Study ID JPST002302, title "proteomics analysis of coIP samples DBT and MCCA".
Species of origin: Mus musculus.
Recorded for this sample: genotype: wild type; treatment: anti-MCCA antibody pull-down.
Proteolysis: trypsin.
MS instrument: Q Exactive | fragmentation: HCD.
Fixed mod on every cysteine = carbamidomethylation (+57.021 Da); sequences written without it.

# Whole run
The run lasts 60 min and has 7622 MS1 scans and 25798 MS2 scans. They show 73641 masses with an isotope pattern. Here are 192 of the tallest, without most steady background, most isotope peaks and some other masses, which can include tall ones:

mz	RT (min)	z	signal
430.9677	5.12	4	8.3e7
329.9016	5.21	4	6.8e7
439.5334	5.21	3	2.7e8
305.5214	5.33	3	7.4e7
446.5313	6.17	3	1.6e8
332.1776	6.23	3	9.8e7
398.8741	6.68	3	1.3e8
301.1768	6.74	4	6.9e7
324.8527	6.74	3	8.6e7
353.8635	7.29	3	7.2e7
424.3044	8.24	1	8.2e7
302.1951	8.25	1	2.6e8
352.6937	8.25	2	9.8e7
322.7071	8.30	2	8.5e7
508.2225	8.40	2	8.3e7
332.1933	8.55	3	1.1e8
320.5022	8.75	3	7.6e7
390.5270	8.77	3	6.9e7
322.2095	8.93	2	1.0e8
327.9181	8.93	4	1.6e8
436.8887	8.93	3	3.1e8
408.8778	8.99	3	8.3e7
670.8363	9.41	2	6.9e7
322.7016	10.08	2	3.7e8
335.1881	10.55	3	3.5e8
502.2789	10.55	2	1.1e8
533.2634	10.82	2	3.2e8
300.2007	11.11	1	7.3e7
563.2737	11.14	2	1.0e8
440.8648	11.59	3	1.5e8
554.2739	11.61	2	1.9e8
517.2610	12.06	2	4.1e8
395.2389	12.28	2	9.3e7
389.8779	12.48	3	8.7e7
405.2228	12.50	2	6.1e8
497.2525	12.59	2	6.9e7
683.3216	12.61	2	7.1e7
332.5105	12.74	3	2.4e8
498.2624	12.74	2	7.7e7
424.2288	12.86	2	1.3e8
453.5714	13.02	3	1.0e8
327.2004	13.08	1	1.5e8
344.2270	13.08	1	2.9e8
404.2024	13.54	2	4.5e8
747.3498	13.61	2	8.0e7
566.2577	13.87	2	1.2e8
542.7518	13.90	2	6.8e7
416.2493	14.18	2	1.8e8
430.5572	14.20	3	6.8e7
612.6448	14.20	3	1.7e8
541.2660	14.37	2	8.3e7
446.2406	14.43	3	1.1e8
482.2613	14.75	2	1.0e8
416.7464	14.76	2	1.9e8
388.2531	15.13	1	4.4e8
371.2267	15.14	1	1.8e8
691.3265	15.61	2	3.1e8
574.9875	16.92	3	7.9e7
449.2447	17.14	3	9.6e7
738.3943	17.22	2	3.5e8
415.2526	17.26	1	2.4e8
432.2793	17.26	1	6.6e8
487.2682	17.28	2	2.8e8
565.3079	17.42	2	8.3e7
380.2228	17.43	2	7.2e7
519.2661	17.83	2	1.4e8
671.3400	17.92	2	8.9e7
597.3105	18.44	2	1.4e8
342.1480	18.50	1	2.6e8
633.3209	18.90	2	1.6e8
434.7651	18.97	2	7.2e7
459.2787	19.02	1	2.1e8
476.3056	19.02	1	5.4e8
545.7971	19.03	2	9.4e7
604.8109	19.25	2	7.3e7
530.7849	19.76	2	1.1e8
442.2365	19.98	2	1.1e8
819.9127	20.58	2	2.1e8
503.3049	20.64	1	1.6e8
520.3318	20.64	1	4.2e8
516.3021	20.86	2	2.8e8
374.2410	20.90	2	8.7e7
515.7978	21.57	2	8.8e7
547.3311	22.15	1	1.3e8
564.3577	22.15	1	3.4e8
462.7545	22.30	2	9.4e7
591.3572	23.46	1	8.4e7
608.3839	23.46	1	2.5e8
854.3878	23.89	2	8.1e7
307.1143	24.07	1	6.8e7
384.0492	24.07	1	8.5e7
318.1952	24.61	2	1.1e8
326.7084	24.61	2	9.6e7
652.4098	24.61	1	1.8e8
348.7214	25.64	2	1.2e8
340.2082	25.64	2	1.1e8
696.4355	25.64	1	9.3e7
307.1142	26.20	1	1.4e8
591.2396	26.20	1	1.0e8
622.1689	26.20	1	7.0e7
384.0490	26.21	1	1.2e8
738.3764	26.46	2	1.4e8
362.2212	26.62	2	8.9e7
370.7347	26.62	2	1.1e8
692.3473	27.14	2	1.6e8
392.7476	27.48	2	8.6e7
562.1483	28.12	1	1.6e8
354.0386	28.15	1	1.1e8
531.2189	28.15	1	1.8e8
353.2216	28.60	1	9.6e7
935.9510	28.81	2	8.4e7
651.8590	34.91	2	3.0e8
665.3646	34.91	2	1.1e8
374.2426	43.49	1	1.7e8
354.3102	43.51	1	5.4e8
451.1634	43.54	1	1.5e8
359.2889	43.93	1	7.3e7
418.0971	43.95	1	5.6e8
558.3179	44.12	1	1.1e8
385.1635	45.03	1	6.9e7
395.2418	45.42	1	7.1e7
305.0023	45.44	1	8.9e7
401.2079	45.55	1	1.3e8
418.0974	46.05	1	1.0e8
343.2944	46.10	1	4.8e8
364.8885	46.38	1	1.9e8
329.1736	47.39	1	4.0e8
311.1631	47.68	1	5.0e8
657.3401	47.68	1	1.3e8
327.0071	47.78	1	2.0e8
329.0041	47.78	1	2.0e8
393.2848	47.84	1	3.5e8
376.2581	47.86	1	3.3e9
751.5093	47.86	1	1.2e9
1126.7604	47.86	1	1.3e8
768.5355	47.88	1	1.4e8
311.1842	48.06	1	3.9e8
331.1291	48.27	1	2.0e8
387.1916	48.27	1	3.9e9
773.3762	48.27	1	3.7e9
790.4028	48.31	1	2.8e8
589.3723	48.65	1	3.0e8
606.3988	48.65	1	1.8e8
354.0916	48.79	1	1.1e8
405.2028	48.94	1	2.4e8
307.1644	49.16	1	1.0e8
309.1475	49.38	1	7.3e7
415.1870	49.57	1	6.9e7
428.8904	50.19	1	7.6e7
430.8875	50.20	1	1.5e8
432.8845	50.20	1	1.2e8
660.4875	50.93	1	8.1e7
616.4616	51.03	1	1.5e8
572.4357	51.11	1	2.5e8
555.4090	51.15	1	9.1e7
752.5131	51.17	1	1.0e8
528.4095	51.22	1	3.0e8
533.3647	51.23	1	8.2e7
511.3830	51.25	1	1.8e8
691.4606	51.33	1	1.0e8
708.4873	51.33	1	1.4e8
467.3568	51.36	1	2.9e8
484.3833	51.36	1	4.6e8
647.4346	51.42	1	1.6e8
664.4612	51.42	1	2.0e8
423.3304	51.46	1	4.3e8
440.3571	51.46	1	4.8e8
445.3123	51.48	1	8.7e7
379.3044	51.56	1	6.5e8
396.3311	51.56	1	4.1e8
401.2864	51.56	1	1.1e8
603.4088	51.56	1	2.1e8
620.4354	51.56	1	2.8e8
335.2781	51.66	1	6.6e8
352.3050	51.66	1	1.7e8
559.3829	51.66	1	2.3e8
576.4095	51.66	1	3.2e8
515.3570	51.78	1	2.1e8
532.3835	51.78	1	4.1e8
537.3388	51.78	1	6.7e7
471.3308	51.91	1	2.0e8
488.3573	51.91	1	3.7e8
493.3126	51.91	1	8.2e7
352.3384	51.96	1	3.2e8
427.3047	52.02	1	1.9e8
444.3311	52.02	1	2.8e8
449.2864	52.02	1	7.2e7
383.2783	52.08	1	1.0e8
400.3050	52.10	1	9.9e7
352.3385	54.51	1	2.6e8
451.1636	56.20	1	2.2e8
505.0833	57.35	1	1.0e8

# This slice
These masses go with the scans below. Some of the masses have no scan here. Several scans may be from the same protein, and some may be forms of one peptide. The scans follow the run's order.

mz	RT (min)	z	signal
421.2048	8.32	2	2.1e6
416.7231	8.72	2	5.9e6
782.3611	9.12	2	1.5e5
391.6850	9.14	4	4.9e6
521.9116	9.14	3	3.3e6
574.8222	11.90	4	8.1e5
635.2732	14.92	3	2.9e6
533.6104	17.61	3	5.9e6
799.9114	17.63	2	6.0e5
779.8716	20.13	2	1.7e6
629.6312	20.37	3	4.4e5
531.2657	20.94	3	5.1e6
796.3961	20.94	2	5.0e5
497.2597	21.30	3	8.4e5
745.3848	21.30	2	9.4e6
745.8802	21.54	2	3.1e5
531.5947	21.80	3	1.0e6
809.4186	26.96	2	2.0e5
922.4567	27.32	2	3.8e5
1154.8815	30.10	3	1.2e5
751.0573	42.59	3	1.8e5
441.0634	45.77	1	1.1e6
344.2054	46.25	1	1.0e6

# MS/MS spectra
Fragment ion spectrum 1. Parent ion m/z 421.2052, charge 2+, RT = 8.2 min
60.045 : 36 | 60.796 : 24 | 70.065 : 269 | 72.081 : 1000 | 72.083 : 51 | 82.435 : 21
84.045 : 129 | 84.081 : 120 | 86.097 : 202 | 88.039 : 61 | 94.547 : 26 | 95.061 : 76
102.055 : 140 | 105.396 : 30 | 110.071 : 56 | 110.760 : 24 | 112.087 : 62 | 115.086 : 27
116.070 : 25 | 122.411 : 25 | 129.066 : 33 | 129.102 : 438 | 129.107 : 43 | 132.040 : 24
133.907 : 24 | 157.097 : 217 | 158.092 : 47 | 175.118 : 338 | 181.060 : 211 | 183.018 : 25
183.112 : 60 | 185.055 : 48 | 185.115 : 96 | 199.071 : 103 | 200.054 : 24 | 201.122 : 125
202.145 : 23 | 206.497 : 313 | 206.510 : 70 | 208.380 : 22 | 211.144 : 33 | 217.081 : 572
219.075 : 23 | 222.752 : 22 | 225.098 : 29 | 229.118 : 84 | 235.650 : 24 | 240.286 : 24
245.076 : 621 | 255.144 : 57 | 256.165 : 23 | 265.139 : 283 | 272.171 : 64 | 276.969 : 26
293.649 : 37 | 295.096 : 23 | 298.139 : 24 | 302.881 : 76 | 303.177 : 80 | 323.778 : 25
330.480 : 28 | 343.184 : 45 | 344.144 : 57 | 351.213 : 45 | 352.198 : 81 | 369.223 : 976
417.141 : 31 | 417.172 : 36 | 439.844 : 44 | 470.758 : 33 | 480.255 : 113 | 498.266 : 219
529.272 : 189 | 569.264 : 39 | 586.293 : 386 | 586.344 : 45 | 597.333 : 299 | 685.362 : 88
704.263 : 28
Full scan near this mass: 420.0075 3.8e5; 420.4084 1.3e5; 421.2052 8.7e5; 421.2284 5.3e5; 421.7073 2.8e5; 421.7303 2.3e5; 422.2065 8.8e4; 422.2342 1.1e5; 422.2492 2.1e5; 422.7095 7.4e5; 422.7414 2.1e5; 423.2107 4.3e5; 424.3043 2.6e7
Peptide: DEVEPPR
Confidence: 98%
Marked peaks: 72.081 immonium V, 369.223 y3, 245.076 b2, 217.081 a2, 175.118 y1, 597.333 y5, 70.065 immonium P, 498.266 y4, 102.055 immonium E, 84.045 immonium E-H2O, 201.122 int EV-CO, 480.255 y4-H2O, 229.118 int EV, 352.198 y3-NH3, 272.171 y2, 112.087 immonium R-NH3, 88.039 a1, 344.144 b3, 255.144 y2-NH3, 158.092 y1-NH3, 351.213 y3-H2O

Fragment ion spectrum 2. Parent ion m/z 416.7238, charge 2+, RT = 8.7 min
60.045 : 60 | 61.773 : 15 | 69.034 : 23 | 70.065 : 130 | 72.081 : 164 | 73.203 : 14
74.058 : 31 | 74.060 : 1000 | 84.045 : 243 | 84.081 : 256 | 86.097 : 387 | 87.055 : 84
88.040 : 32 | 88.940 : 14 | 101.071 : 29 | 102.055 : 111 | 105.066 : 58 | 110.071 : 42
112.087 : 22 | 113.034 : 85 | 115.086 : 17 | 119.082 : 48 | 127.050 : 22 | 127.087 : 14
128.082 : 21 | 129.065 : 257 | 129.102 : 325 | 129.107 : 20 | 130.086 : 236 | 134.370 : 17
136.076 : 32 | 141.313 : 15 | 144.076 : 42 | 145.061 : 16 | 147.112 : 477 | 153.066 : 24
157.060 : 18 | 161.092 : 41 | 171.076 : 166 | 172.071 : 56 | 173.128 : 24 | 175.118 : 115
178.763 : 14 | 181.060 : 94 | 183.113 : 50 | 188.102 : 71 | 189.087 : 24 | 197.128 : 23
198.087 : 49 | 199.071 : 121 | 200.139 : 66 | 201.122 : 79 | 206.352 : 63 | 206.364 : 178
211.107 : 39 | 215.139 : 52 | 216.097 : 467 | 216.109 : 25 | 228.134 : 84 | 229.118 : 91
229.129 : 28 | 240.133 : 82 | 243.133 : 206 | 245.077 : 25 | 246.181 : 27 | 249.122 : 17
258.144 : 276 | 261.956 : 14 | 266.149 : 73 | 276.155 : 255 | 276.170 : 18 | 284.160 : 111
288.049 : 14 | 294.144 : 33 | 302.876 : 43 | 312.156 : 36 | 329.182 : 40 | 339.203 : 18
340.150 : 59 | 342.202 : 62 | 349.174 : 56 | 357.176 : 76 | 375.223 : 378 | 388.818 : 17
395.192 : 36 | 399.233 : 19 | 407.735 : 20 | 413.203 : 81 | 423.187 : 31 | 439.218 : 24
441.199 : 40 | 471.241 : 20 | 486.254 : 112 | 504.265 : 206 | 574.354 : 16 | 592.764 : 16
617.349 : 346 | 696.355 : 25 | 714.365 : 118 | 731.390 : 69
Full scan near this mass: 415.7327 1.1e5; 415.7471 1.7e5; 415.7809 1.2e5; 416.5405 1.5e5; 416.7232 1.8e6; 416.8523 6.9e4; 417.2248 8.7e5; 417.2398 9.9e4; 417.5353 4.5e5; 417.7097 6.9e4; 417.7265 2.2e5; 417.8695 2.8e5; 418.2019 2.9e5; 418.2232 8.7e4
Peptide: TNLEVEK
Confidence: 99%
Marked peaks: 74.060 a1, 147.112 y1, 216.097 b2, 86.097 immonium L/I, 375.223 y3, 617.349 y5, 129.102 y1-H2O, 258.144 y2-H2O, 84.081 immonium K-NH3, 276.155 y2, 84.045 immonium E-H2O, 130.086 y1-NH3, 504.265 y4, 243.133 int LE, 72.081 immonium V, 199.071 b2-NH3, 714.365 y6-NH3, 486.254 y4-H2O, 102.055 immonium E, 229.118 int EV, 87.055 immonium N, 228.134 int NL, 201.122 int EV-CO, 357.176 int NLE, 188.102 a2, 731.390 y6, 200.139 int NL-CO, 342.202 int LEV, 215.139 int LE-CO, 198.087 b2-H2O, 441.199 b4-NH3, 329.182 b3, 211.107 int EV-H2O, 312.156 b3-NH3, 471.241 int LEVE

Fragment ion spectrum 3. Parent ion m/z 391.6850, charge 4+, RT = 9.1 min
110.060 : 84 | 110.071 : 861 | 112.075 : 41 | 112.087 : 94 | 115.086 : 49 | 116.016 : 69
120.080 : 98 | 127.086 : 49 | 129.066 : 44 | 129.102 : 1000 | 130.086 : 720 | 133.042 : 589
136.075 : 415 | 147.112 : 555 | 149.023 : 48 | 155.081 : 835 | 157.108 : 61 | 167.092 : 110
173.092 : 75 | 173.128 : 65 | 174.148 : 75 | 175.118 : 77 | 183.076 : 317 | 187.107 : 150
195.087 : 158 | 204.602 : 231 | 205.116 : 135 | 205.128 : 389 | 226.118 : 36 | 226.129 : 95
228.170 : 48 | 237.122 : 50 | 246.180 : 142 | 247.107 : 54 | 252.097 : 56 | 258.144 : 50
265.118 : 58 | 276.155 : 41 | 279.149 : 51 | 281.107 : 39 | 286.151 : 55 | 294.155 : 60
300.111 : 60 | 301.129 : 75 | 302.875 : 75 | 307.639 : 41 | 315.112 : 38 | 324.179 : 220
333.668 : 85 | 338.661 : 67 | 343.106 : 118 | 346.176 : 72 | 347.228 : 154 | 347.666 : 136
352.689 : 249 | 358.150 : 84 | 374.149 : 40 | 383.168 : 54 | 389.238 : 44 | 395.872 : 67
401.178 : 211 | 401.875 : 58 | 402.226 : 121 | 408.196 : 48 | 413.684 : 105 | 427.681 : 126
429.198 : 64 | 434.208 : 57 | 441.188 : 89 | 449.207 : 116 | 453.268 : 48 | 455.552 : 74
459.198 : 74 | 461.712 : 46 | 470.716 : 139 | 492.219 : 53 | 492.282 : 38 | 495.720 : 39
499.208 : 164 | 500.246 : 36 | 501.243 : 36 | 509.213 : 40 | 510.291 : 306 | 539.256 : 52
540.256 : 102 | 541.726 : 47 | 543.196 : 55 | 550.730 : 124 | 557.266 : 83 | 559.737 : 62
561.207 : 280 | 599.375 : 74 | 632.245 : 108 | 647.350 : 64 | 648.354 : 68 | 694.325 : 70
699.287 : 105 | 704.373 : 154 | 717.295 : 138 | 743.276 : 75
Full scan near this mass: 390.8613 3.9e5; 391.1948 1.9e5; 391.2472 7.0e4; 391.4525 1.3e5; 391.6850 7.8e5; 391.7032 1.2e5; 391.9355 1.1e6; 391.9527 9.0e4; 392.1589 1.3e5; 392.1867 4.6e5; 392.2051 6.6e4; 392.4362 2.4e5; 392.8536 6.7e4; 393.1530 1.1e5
Peptide: EACREDVGHYTVK
Confidence: 99%
Marked peaks: 129.102 y1-H2O, 110.071 immonium H, 130.086 y1-NH3, 133.042 immonium C(cam), 147.112 y1, 136.075 immonium Y, 183.076 b2-H2O, 510.291 y4, 561.207 int CRED, 352.689 y6^2+, 324.179 y5^2+, 401.178 int RED, 499.208 b4-H2O, 704.373 y6, 347.228 y3, 246.180 y2, 402.226 y7^2+, 343.106 b3-H2O, 112.087 immonium R-NH3, 358.150 int GHY, 743.276 b6-H2O, 173.092 a2, 459.198 int GHYT, 647.350 y5, 294.155 int VGH, 401.875 y10^3+, 383.168 int RED-H2O, 228.170 y2-H2O, 492.282 y4-H2O, 501.243 int HYTV, 500.246 int REDV

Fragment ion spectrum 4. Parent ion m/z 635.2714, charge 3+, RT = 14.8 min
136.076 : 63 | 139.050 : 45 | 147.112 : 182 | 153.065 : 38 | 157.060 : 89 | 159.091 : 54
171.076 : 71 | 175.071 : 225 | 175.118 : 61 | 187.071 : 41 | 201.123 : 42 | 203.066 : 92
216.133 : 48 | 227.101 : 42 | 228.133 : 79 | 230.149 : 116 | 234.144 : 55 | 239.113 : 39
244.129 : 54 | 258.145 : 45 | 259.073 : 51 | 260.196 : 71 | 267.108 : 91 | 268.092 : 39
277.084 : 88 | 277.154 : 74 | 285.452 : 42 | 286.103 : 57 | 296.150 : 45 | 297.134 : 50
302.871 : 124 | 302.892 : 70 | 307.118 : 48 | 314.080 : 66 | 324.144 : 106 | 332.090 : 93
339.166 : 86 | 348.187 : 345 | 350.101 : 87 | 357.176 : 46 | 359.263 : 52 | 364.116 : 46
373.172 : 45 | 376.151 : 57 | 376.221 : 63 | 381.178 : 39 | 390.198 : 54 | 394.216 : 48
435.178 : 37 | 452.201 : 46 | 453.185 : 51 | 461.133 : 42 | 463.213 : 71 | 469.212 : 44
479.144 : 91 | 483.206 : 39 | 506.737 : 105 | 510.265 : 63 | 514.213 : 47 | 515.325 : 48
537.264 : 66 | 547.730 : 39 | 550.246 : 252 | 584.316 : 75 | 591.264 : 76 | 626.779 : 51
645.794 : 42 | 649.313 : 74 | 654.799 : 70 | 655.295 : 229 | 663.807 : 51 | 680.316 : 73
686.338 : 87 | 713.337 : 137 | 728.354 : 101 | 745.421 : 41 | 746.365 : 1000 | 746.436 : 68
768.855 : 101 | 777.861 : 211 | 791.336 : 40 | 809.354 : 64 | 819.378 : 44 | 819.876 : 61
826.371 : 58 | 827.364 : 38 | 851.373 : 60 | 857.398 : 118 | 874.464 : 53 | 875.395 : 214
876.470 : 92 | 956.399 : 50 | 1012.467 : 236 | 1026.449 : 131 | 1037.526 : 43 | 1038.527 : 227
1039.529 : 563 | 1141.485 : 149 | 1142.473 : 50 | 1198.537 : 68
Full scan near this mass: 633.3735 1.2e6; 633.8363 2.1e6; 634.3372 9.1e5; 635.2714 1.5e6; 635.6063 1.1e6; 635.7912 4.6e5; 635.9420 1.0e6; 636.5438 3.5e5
Peptide: DSM(+15.99)EVQWHEPVSDGGSK
Confidence: 90%
Marked peaks: 746.365 y8, 348.187 y4, 550.246 y6, 1012.467 y10, 655.295 y12-NH3^2+, 175.071 a2, 777.861 y14^2+, 147.112 y1, 713.337 y13^2+, 857.398 y9-H2O, 324.144 int WH, 506.737 y10^2+, 728.354 y8-H2O, 768.855 y14-H2O^2+, 332.090 b3-H2O, 203.066 b2, 267.108 int HE, 479.144 b4, 277.084 int M(+15.99)E, 350.101 b3, 339.166 int EVQ-H2O, 228.133 int VQ, 591.264 y11-NH3^2+, 649.313 y7, 463.213 y5, 654.799 y12-H2O^2+, 1198.537 y11, 819.876 y15-CH4SO^2+ 13C, 851.373 y15^2+, 286.103 b3-CH4SO, 376.151 int M(+15.99)EV, 234.144 y2, 159.091 immonium W, 453.185 int WHE, 259.073 int M(+15.99)E-H2O, 663.807 y12^2+, 216.133 y2-H2O, 514.213 b5-CH4SO, 357.176 int EVQ, 364.116 int SM(+15.99)E, 452.201 int QWH, 296.150 int WH-CO, 819.378 y15-CH4SO^2+, 461.133 b4-H2O, 227.101 int EP, 239.113 int HE-CO, 435.178 int WHE-H2O

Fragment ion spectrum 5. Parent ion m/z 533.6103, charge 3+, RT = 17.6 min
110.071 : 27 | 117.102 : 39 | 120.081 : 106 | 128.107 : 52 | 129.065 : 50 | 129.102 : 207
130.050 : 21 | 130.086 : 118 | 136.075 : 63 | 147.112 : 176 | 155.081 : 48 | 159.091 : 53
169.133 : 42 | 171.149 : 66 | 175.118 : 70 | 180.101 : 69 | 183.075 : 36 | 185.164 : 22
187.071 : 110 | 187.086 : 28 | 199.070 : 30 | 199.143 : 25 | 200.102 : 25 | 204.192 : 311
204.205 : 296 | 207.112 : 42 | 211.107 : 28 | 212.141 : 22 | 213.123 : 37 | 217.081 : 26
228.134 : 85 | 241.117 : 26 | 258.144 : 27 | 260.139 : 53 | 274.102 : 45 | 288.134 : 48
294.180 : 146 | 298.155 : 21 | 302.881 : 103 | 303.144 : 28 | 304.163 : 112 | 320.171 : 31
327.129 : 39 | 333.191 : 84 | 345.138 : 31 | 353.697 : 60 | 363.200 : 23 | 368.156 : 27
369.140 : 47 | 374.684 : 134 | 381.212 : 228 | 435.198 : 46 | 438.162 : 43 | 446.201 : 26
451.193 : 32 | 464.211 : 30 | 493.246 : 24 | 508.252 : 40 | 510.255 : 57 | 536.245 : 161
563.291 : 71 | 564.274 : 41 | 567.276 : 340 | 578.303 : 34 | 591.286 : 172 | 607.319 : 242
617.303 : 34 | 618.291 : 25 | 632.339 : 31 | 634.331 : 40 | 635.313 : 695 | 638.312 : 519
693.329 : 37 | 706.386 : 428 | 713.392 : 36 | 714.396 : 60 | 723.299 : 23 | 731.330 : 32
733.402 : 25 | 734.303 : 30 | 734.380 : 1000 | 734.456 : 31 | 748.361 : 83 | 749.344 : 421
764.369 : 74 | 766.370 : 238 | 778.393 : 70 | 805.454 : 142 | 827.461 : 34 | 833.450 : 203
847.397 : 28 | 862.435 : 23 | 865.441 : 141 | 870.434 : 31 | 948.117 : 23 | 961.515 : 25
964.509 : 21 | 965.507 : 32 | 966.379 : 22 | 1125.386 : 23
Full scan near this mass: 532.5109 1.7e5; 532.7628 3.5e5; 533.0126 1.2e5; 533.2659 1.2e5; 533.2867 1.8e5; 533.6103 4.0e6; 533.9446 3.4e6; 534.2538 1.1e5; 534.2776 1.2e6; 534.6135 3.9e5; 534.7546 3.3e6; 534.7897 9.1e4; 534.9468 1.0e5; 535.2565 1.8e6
Peptide: YRDTVVVQAGESFK
Confidence: 99%
Marked peaks: 734.380 b6, 635.313 b5, 638.312 y6, 706.386 a6, 749.344 y7-NH3, 567.276 y5, 607.319 a5, 766.370 y7, 381.212 y3, 129.102 y1-H2O, 833.450 b7, 147.112 y1, 536.245 b4, 294.180 y2, 805.454 a7, 865.441 y8, 374.684 y7-H2O^2+, 130.086 y1-NH3, 187.071 int GE, 120.081 immonium F, 228.134 int VQ, 748.361 y7-H2O, 171.149 int VV-CO, 136.075 immonium Y, 510.255 y4, 129.065 int AG, 435.198 b3, 274.102 int GES, 508.252 a4, 617.303 b5-H2O, 320.171 b2, 345.138 int AGES, 199.070 int DT-H2O, 303.144 b2-NH3, 217.081 int DT, 961.515 b8, 618.291 b5-NH3, 199.143 int VV, 200.102 int QA, 363.200 y3-H2O, 964.509 y9

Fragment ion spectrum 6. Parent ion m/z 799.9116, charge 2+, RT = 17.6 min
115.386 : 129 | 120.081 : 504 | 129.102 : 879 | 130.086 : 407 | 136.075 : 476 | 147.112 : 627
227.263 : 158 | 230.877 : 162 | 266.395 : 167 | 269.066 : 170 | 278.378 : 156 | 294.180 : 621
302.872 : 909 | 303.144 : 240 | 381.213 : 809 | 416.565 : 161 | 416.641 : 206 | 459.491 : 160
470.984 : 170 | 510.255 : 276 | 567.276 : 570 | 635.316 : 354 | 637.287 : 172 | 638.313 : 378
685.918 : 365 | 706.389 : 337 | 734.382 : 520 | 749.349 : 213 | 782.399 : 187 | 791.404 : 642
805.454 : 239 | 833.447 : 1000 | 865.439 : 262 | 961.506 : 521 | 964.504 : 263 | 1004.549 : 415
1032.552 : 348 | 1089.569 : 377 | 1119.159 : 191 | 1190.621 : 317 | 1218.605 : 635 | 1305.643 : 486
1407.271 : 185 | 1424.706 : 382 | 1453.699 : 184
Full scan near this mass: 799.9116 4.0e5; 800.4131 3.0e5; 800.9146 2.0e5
Same neutral mass as scan 5, at another charge and at about the same time. Shared peaks include scan 5's y1, y2, y3, y4, y5, y6, y8 and y9.
Peptide: YRDTVVVQAGESFK
Confidence: 99%
Marked peaks: 833.447 b7, 129.102 y1-H2O, 381.213 y3, 791.404 parent-NH3^2+, 1218.605 b11, 147.112 y1, 294.180 y2, 567.276 y5, 961.506 b8, 734.382 b6, 120.081 immonium F, 1305.643 b12, 136.075 immonium Y, 1004.549 a9, 130.086 y1-NH3, 638.313 y6, 1089.569 b10, 635.316 b5, 1032.552 b9, 706.389 a6, 1190.621 a11, 510.255 y4, 964.504 y9, 865.439 y8, 303.144 b2-NH3, 805.454 a7, 749.349 y7-NH3

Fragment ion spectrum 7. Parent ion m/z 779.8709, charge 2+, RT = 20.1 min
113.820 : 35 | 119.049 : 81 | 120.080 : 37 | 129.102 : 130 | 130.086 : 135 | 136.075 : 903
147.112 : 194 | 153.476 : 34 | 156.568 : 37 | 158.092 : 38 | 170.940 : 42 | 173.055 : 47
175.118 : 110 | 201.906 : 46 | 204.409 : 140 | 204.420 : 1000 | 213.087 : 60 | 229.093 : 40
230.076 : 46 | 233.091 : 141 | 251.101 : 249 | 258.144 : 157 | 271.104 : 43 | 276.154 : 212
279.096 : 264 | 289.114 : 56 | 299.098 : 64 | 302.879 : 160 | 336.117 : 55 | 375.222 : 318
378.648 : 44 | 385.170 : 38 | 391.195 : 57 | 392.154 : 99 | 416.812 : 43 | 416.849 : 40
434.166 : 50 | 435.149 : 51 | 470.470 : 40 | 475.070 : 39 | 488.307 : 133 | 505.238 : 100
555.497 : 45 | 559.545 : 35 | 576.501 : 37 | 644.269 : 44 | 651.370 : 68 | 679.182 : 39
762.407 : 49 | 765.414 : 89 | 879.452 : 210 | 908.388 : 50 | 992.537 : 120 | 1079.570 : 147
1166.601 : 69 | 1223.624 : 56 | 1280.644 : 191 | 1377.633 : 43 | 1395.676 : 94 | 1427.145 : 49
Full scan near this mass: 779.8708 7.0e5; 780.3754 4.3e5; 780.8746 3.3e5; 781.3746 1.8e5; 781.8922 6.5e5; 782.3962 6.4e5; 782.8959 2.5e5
Peptide: YDGGSSINNYIVEK
Confidence: 99%
Marked peaks: 136.075 immonium Y, 375.222 y3, 279.096 b2, 251.101 a2, 276.154 y2, 879.452 y7, 147.112 y1, 1280.644 y12, 258.144 y2-H2O, 1079.570 y9, 130.086 y1-NH3, 488.307 y4, 129.102 y1-H2O, 992.537 y8, 505.238 int INNY, 392.154 int NNY, 1395.676 y13, 765.414 y6, 1166.601 y10, 651.370 y5, 391.195 int NYI, 289.114 int GGSS, 1223.624 y11, 336.117 b3, 173.055 int DG, 230.076 int DGG, 229.093 int NN

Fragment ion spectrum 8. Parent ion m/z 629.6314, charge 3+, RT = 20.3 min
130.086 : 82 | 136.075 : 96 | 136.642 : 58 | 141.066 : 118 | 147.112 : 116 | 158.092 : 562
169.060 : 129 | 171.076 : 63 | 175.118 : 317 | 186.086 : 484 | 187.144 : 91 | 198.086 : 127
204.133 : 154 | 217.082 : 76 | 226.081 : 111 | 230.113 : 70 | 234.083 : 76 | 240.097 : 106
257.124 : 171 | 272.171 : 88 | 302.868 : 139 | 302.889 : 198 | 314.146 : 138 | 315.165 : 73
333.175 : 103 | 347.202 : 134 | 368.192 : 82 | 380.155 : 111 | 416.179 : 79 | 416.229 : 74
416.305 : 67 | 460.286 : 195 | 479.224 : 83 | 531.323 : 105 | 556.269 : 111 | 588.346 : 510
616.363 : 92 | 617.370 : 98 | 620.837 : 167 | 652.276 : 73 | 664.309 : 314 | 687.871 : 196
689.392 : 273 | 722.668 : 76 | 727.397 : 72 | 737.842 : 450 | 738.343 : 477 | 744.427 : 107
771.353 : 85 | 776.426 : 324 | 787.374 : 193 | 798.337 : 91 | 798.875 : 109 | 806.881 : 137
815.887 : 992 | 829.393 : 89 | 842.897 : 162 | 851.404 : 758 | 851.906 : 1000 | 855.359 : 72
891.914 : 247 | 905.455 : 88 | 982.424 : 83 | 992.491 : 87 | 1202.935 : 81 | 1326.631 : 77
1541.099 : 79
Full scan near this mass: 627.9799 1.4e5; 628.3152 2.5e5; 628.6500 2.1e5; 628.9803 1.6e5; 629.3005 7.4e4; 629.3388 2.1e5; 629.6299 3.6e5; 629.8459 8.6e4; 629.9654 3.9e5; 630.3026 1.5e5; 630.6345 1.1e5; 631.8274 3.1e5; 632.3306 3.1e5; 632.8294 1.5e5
Peptide: NAAGVFSEPSESTGAITAR and a sodium ion in place of a proton (+21.982 Da), position not fixed by the fragments
Confidence: 90%
Marked peaks: 851.906 y17^2+ 13C, 815.887 y16^2+, 851.404 y17^2+, 158.092 a2, 588.346 y6, 186.086 b2, 738.343 y14^2+ 13C, 737.842 y14^2+, 776.426 y8, 175.118 y1, 664.309 y13^2+, 689.392 y7, 460.286 y4, 787.374 y15^2+, 257.124 b3, 842.897 y17-NH3^2+, 314.146 b4, 806.881 y16-H2O^2+, 347.202 y3, 169.060 b2-NH3, 240.097 b3-NH3, 531.323 y5, 798.337 b8, 905.455 y9, 992.491 y10, 982.424 b10, 217.082 int SE, 230.113 int TGA

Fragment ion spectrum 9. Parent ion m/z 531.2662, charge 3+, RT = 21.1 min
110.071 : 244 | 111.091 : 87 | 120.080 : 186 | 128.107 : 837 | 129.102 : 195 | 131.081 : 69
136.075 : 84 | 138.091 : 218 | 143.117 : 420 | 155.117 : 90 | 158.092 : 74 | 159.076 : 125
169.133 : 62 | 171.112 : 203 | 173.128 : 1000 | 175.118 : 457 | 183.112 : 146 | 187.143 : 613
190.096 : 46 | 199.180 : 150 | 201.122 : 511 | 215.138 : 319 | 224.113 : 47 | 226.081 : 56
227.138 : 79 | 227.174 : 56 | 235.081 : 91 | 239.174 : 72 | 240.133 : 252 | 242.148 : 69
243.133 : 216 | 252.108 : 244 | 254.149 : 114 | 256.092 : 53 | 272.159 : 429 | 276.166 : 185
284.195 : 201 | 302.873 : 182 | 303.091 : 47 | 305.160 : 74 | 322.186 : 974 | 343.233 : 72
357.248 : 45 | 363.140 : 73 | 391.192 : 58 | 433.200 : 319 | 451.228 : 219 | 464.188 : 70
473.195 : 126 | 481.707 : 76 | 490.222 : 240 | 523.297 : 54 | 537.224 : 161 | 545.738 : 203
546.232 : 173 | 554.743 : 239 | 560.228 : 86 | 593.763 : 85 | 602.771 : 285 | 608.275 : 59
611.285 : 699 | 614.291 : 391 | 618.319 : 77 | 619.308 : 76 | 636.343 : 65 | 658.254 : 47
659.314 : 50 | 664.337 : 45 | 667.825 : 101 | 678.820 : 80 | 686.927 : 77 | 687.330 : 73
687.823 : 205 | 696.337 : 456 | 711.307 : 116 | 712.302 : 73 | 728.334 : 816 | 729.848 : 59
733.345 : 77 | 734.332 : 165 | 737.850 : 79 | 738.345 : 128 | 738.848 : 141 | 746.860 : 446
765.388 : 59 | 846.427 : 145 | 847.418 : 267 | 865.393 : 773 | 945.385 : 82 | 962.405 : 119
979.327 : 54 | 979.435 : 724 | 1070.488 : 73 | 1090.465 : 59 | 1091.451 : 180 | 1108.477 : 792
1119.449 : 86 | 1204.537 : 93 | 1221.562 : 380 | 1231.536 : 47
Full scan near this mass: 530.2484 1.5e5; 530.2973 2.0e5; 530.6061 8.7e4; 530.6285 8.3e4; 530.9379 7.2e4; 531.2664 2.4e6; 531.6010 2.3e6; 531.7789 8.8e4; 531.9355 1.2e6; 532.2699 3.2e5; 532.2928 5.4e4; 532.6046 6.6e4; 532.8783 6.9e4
Peptide: VTGLLENHNYEFR
Confidence: 99%
Marked peaks: 173.128 a2, 322.186 y2, 728.334 y5, 1108.477 y8, 865.393 y6, 979.435 y7, 611.285 y9^2+, 201.122 b2, 175.118 y1, 696.337 y11^2+, 746.860 y12^2+, 272.159 int TGL, 143.117 int GL-CO, 614.291 y4, 1221.562 y9, 433.200 y6^2+, 215.138 int LE-CO, 602.771 y9-NH3^2+, 240.133 b3-H2O, 252.108 int NH, 110.071 immonium H, 490.222 y7^2+, 554.743 y8^2+, 451.228 y3, 243.133 int LE, 687.823 y11-NH3^2+, 545.738 y8-H2O^2+, 171.112 int GL, 284.195 int GLL, 120.080 immonium F, 1091.451 y8-NH3, 546.232 y8-NH3^2+, 199.180 int LL-CO, 183.112 b2-H2O, 738.848 y12-NH3^2+ 13C, 738.345 y12-NH3^2+, 159.076 int TG, 962.405 y7-NH3, 711.307 y5-NH3, 254.149 int TGL-H2O, 667.825 y10^2+, 1204.537 y9-NH3, 136.075 immonium Y, 737.850 y12-H2O^2+, 481.707 y7-NH3^2+, 158.092 y1-NH3, 305.160 y2-NH3, 687.330 y11-H2O^2+, 131.081 int TG-CO, 1090.465 y8-H2O, 227.174 int LL, 659.314 y10-NH3^2+, 224.113 int NH-CO

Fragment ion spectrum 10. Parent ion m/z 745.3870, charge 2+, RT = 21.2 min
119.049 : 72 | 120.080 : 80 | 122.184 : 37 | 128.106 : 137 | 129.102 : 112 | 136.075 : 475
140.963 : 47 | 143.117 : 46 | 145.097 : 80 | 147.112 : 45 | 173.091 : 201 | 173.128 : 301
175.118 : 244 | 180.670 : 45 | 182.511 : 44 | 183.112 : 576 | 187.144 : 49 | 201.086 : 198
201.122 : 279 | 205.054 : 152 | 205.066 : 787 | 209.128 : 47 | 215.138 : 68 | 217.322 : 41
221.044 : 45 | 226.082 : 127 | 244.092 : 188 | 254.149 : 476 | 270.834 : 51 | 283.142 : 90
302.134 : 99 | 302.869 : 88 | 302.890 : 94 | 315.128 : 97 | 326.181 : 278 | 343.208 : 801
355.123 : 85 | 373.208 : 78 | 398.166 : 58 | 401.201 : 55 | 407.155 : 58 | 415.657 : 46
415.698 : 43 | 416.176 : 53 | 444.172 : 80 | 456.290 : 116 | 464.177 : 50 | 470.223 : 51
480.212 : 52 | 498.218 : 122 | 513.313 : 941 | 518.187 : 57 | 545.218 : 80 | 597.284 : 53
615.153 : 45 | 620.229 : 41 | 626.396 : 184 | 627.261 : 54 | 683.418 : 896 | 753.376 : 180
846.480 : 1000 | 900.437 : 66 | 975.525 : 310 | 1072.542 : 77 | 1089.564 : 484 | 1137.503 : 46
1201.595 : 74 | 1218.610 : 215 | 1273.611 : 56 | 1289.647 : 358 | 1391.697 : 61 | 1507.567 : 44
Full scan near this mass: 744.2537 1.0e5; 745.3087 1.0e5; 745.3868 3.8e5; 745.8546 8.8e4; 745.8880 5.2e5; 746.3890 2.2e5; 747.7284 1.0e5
Peptide: VTAENEYGIGLPAR
Confidence: 99%
Marked peaks: 846.480 y8, 513.313 y5, 683.418 y7, 343.208 y3, 183.112 b2-H2O, 1089.564 y10, 254.149 b3-H2O, 136.075 immonium Y, 1289.647 y12, 975.525 y9, 173.128 a2, 201.122 b2, 326.181 y3-NH3, 175.118 y1, 1218.610 y11, 173.091 int TA, 201.086 int AE, 244.092 int EN, 626.396 y6, 226.082 int EN-H2O, 498.218 b5-NH3, 456.290 y4, 302.134 int TAE, 315.128 int AEN, 145.097 int TA-CO, 444.172 int AENE, 373.208 a4, 1072.542 y10-NH3, 407.155 int NEY, 401.201 b4, 627.261 b6-NH3, 416.176 int TAEN, 464.177 int NEYG

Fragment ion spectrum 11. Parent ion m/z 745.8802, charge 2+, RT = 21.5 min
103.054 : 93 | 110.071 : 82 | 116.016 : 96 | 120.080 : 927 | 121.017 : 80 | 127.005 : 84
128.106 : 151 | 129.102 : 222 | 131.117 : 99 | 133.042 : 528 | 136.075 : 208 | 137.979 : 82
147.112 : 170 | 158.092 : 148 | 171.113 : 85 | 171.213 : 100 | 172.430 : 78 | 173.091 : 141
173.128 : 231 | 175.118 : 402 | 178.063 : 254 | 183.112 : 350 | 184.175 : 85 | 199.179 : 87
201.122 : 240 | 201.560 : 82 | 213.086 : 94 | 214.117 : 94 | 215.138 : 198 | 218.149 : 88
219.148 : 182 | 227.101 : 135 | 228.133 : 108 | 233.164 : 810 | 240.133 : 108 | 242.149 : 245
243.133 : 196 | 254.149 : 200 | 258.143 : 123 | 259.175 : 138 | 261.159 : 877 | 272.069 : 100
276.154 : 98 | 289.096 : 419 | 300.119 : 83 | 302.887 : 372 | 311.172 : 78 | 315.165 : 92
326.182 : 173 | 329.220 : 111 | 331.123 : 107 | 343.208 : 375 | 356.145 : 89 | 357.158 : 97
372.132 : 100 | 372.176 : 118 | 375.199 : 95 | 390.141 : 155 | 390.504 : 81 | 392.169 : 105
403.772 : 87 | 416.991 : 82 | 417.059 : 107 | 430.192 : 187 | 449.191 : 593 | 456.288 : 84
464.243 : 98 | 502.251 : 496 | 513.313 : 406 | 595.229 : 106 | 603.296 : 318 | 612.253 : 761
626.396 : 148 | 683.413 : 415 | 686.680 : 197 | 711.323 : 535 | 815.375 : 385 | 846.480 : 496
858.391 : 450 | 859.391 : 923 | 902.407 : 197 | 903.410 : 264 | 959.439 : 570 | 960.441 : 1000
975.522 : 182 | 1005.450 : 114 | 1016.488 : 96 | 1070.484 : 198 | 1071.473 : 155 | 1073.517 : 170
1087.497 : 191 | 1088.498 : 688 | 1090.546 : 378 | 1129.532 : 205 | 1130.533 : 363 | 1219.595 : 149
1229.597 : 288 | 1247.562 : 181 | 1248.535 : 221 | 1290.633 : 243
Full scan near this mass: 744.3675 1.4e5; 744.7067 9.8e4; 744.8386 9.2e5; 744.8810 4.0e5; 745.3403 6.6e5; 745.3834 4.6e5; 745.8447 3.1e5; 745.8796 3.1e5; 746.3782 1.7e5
Against scan 10, this peptide measures about 0.99 Da heavier. Recurring here: that scan's y1, y3, y4, y5, y6, y7, y8 and y9. Shifted by that mass: scan 10's y10 to 1090.546, y11 to 1219.595, y12 to 1290.633.
Peptide: VTAEN(+0.98)EYGIGLPAR
Confidence: 99%
Marked peaks: 846.480 y8, 683.413 y7, 513.313 y5, 175.118 y1, 1090.546 y10, 343.208 y3, 1130.533 b11-H2O, 183.112 b2-H2O, 1290.633 y12, 201.122 b2, 173.128 a2, 136.075 immonium Y, 254.149 b3-H2O, 975.522 y9, 326.182 y3-NH3, 1073.517 y10-NH3, 1219.595 y11, 158.092 y1-NH3, 626.396 y6, 228.133 int GIG, 456.288 y4

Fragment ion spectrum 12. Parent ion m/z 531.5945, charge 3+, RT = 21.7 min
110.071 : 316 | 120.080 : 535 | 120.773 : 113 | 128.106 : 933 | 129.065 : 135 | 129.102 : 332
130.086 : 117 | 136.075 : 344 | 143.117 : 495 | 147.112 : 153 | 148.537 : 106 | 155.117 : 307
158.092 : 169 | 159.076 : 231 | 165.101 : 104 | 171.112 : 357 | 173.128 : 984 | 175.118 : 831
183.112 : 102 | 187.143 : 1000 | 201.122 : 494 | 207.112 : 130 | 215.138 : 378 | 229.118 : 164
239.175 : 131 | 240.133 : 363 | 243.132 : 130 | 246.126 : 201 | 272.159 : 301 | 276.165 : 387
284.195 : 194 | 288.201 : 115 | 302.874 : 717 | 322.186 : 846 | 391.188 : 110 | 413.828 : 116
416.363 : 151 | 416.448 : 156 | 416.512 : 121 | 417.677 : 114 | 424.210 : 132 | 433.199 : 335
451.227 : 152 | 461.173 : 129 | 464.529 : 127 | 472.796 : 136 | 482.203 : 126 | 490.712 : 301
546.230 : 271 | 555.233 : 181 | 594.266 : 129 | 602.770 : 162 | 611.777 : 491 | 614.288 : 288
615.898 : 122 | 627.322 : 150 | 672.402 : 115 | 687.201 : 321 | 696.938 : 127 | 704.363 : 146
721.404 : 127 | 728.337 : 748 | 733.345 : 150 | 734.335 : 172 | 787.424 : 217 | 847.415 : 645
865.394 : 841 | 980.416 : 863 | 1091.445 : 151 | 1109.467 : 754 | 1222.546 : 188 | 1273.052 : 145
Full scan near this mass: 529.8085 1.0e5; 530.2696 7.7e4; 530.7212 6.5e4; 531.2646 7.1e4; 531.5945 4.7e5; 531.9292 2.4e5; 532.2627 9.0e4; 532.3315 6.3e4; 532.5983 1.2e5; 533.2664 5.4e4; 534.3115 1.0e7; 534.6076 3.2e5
Relative to scan 9, the neutral mass is about 0.98 Da heavier. Recurring here: that scan's b2, y1, y2, y3, y4, y5, y6 and y6^2+. Shifted by that mass, divided by the ion's charge: scan 9's y7 to 980.416, y7^2+ to 490.712, y8 to 1109.467, y8^2+ to 555.233, y9 to 1222.546.
Peptide: VTGLLEN(+0.98)HNYEFR
Confidence: 99%
Marked peaks: 173.128 a2, 980.416 y7, 322.186 y2, 865.394 y6, 175.118 y1, 1109.467 y8, 728.337 y5, 120.080 immonium F, 143.117 int GL-CO, 201.122 b2, 611.777 y9^2+, 215.138 int LE-CO, 240.133 b3-H2O, 171.112 int GL, 136.075 immonium Y, 433.199 y6^2+, 110.071 immonium H, 490.712 y7^2+, 272.159 int TGL, 614.288 y4, 546.230 y8-H2O^2+, 159.076 int TG, 284.195 int GLL, 1222.546 y9, 555.233 y8^2+, 158.092 y1-NH3, 602.770 y9-H2O^2+, 451.227 y3, 1091.445 y8-H2O, 243.132 int LE, 482.203 y7-NH3^2+, 183.112 b2-H2O

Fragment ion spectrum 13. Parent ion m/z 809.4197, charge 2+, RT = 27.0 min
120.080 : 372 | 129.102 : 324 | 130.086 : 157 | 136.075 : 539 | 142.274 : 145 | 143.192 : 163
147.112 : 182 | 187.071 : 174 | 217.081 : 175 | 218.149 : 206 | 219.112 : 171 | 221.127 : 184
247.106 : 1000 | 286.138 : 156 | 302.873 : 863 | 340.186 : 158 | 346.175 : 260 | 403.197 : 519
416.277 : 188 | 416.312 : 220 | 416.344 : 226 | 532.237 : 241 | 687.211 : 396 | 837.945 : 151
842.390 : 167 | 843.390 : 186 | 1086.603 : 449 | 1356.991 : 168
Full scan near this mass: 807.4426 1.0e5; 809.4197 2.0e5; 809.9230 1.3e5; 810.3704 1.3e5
Peptide: (+26.02)-YGVGEPLESESLIAK
Confidence: 40%
Marked peaks: 247.106 b2, 136.075 immonium Y, 403.197 b4, 1086.603 y10, 129.102 y1-H2O, 346.175 b3, 532.237 b5, 218.149 y2, 147.112 y1, 217.081 int ES, 187.071 int GE, 219.112 a2, 340.186 int EPL, 130.086 y1-NH3, 286.138 int VGE

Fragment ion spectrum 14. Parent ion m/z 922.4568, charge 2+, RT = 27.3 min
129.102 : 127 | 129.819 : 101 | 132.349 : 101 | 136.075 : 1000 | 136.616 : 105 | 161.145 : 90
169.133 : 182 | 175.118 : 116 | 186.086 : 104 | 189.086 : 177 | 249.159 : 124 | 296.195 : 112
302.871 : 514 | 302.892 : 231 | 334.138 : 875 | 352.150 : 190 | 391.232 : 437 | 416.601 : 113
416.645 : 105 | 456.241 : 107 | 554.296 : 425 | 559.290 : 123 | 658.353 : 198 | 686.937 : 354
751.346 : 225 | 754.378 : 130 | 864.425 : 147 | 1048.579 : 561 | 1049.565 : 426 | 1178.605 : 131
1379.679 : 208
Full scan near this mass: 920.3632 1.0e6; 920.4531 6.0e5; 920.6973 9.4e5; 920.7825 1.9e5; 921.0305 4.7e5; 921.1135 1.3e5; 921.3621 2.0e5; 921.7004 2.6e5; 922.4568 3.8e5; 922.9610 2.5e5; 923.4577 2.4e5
Peptide: STYLNSEPVVAQ(+0.98)YPFK
Confidence: 95%
Marked peaks: 136.075 immonium Y, 334.138 b3-H2O, 391.232 y3, 1049.565 y9, 554.296 y4, 1379.679 y12, 352.150 b3, 189.086 b2, 1178.605 y10, 754.378 y6, 129.102 y1-H2O, 296.195 int PVV

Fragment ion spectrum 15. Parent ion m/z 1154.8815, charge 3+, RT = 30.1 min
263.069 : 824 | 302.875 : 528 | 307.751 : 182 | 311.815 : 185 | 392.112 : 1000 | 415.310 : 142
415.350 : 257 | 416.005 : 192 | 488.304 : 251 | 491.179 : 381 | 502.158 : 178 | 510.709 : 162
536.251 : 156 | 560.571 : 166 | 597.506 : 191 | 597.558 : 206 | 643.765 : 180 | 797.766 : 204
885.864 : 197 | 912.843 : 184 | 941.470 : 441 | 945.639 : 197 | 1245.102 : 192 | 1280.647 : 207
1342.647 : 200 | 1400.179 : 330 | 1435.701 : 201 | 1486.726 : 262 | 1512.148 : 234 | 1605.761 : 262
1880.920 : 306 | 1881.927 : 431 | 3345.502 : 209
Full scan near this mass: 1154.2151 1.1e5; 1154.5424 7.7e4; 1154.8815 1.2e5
Peptide: M(+15.99)DEVTADSVTLSWEPPKYDGGSSIN(+0.98)NYIVEK with an M+1 precursor
Confidence: 45%
Next best: M(+15.99)DEVTADSVTLSWEPPKYDGGSSINN(+0.98)YIVEK with an M+1 precursor - 40%
Marked peaks, taking the likeliest candidate: 392.112 b3, 263.069 b2, 941.470 y17^2+, 1881.927 y17, 491.179 b4, 1400.179 y25^2+, 488.304 y4, 1435.701 y26^2+, 1342.647 y24^2+

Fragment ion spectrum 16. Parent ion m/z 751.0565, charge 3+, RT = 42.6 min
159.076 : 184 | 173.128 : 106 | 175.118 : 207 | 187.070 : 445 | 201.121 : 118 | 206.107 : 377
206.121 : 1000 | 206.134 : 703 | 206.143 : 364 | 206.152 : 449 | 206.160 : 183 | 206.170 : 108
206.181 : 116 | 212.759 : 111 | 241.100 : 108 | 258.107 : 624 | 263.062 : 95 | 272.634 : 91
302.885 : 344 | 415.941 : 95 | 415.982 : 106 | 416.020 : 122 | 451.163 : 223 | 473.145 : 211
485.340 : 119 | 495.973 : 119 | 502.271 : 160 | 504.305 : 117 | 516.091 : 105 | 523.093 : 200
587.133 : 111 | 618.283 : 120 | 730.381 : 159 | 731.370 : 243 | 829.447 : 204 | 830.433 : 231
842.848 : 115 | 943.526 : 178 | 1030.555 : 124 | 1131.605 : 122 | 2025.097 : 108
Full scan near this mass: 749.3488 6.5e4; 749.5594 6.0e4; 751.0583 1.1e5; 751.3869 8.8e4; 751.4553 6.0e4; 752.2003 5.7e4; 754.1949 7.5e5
Peptide: DAAIIDVTSSFTSLVLDNVN(+0.98)R
Confidence: 30%
Next best: DAAIIDVTSSFTSLVLDN(+0.98)VNR - 25%
Marked peaks, taking the likeliest candidate: 258.107 b3, 187.070 b2, 731.370 y6, 830.433 y7, 175.118 y1, 159.076 a2, 943.526 y8, 1030.555 y9, 1131.605 y10, 618.283 y5

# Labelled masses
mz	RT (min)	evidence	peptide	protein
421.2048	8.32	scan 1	DEVEPPR	Ttn
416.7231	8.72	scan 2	TNLEVEK	Ttn
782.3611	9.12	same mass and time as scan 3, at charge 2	EACREDVGHYTVK	Ttn
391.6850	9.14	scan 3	EACREDVGHYTVK	Ttn
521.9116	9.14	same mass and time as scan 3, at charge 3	EACREDVGHYTVK	Ttn
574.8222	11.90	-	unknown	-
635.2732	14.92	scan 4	DSM(+15.99)EVQWHEPVSDGGSK	Ttn
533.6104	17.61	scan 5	YRDTVVVQAGESFK	Ttn
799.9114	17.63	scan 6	YRDTVVVQAGESFK	Ttn
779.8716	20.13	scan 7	YDGGSSINNYIVEK	Ttn
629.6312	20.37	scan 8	NAAGVFSEPSESTGAITAR and a sodium ion in place of a proton (+21.982 Da), position not fixed by the fragments	Ttn
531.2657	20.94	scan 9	VTGLLENHNYEFR	Ttn
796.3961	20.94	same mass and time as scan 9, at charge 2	VTGLLENHNYEFR	Ttn
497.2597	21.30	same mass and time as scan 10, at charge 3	VTAENEYGIGLPAR	Ttn
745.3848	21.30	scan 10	VTAENEYGIGLPAR	Ttn
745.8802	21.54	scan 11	VTAEN(+0.98)EYGIGLPAR	Ttn
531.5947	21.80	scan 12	VTGLLEN(+0.98)HNYEFR	Ttn
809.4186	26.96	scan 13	(+26.02)-YGVGEPLESESLIAK (only a guess)	Ttn, if the peptide is right
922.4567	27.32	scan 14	STYLNSEPVVAQ(+0.98)YPFK	Ttn
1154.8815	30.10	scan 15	M(+15.99)DEVTADSVTLSWEPPKYDGGSSIN(+0.98)NYIVEK with an M+1 precursor (uncertain)	Ttn
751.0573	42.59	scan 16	DAAIIDVTSSFTSLVLDNVN(+0.98)R (only a guess)	Ttn, if the peptide is right
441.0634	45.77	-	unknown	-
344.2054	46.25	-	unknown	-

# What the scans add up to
- Scans 1, 2, 3, 4, 5, 6, 7, 8, 9, 10, 11, 12, 14 and 15: 11 peptides of Titin (Ttn, A2ASS6). These scans cover residues 23998-24010, 24039-24069, 24113-24128, 24144-24160, 24306-24331, 24338-24351, 24587-24599, 24685-24691 and 24896-24909 of its 35213 residues. Scans 13 and 16 may belong here too.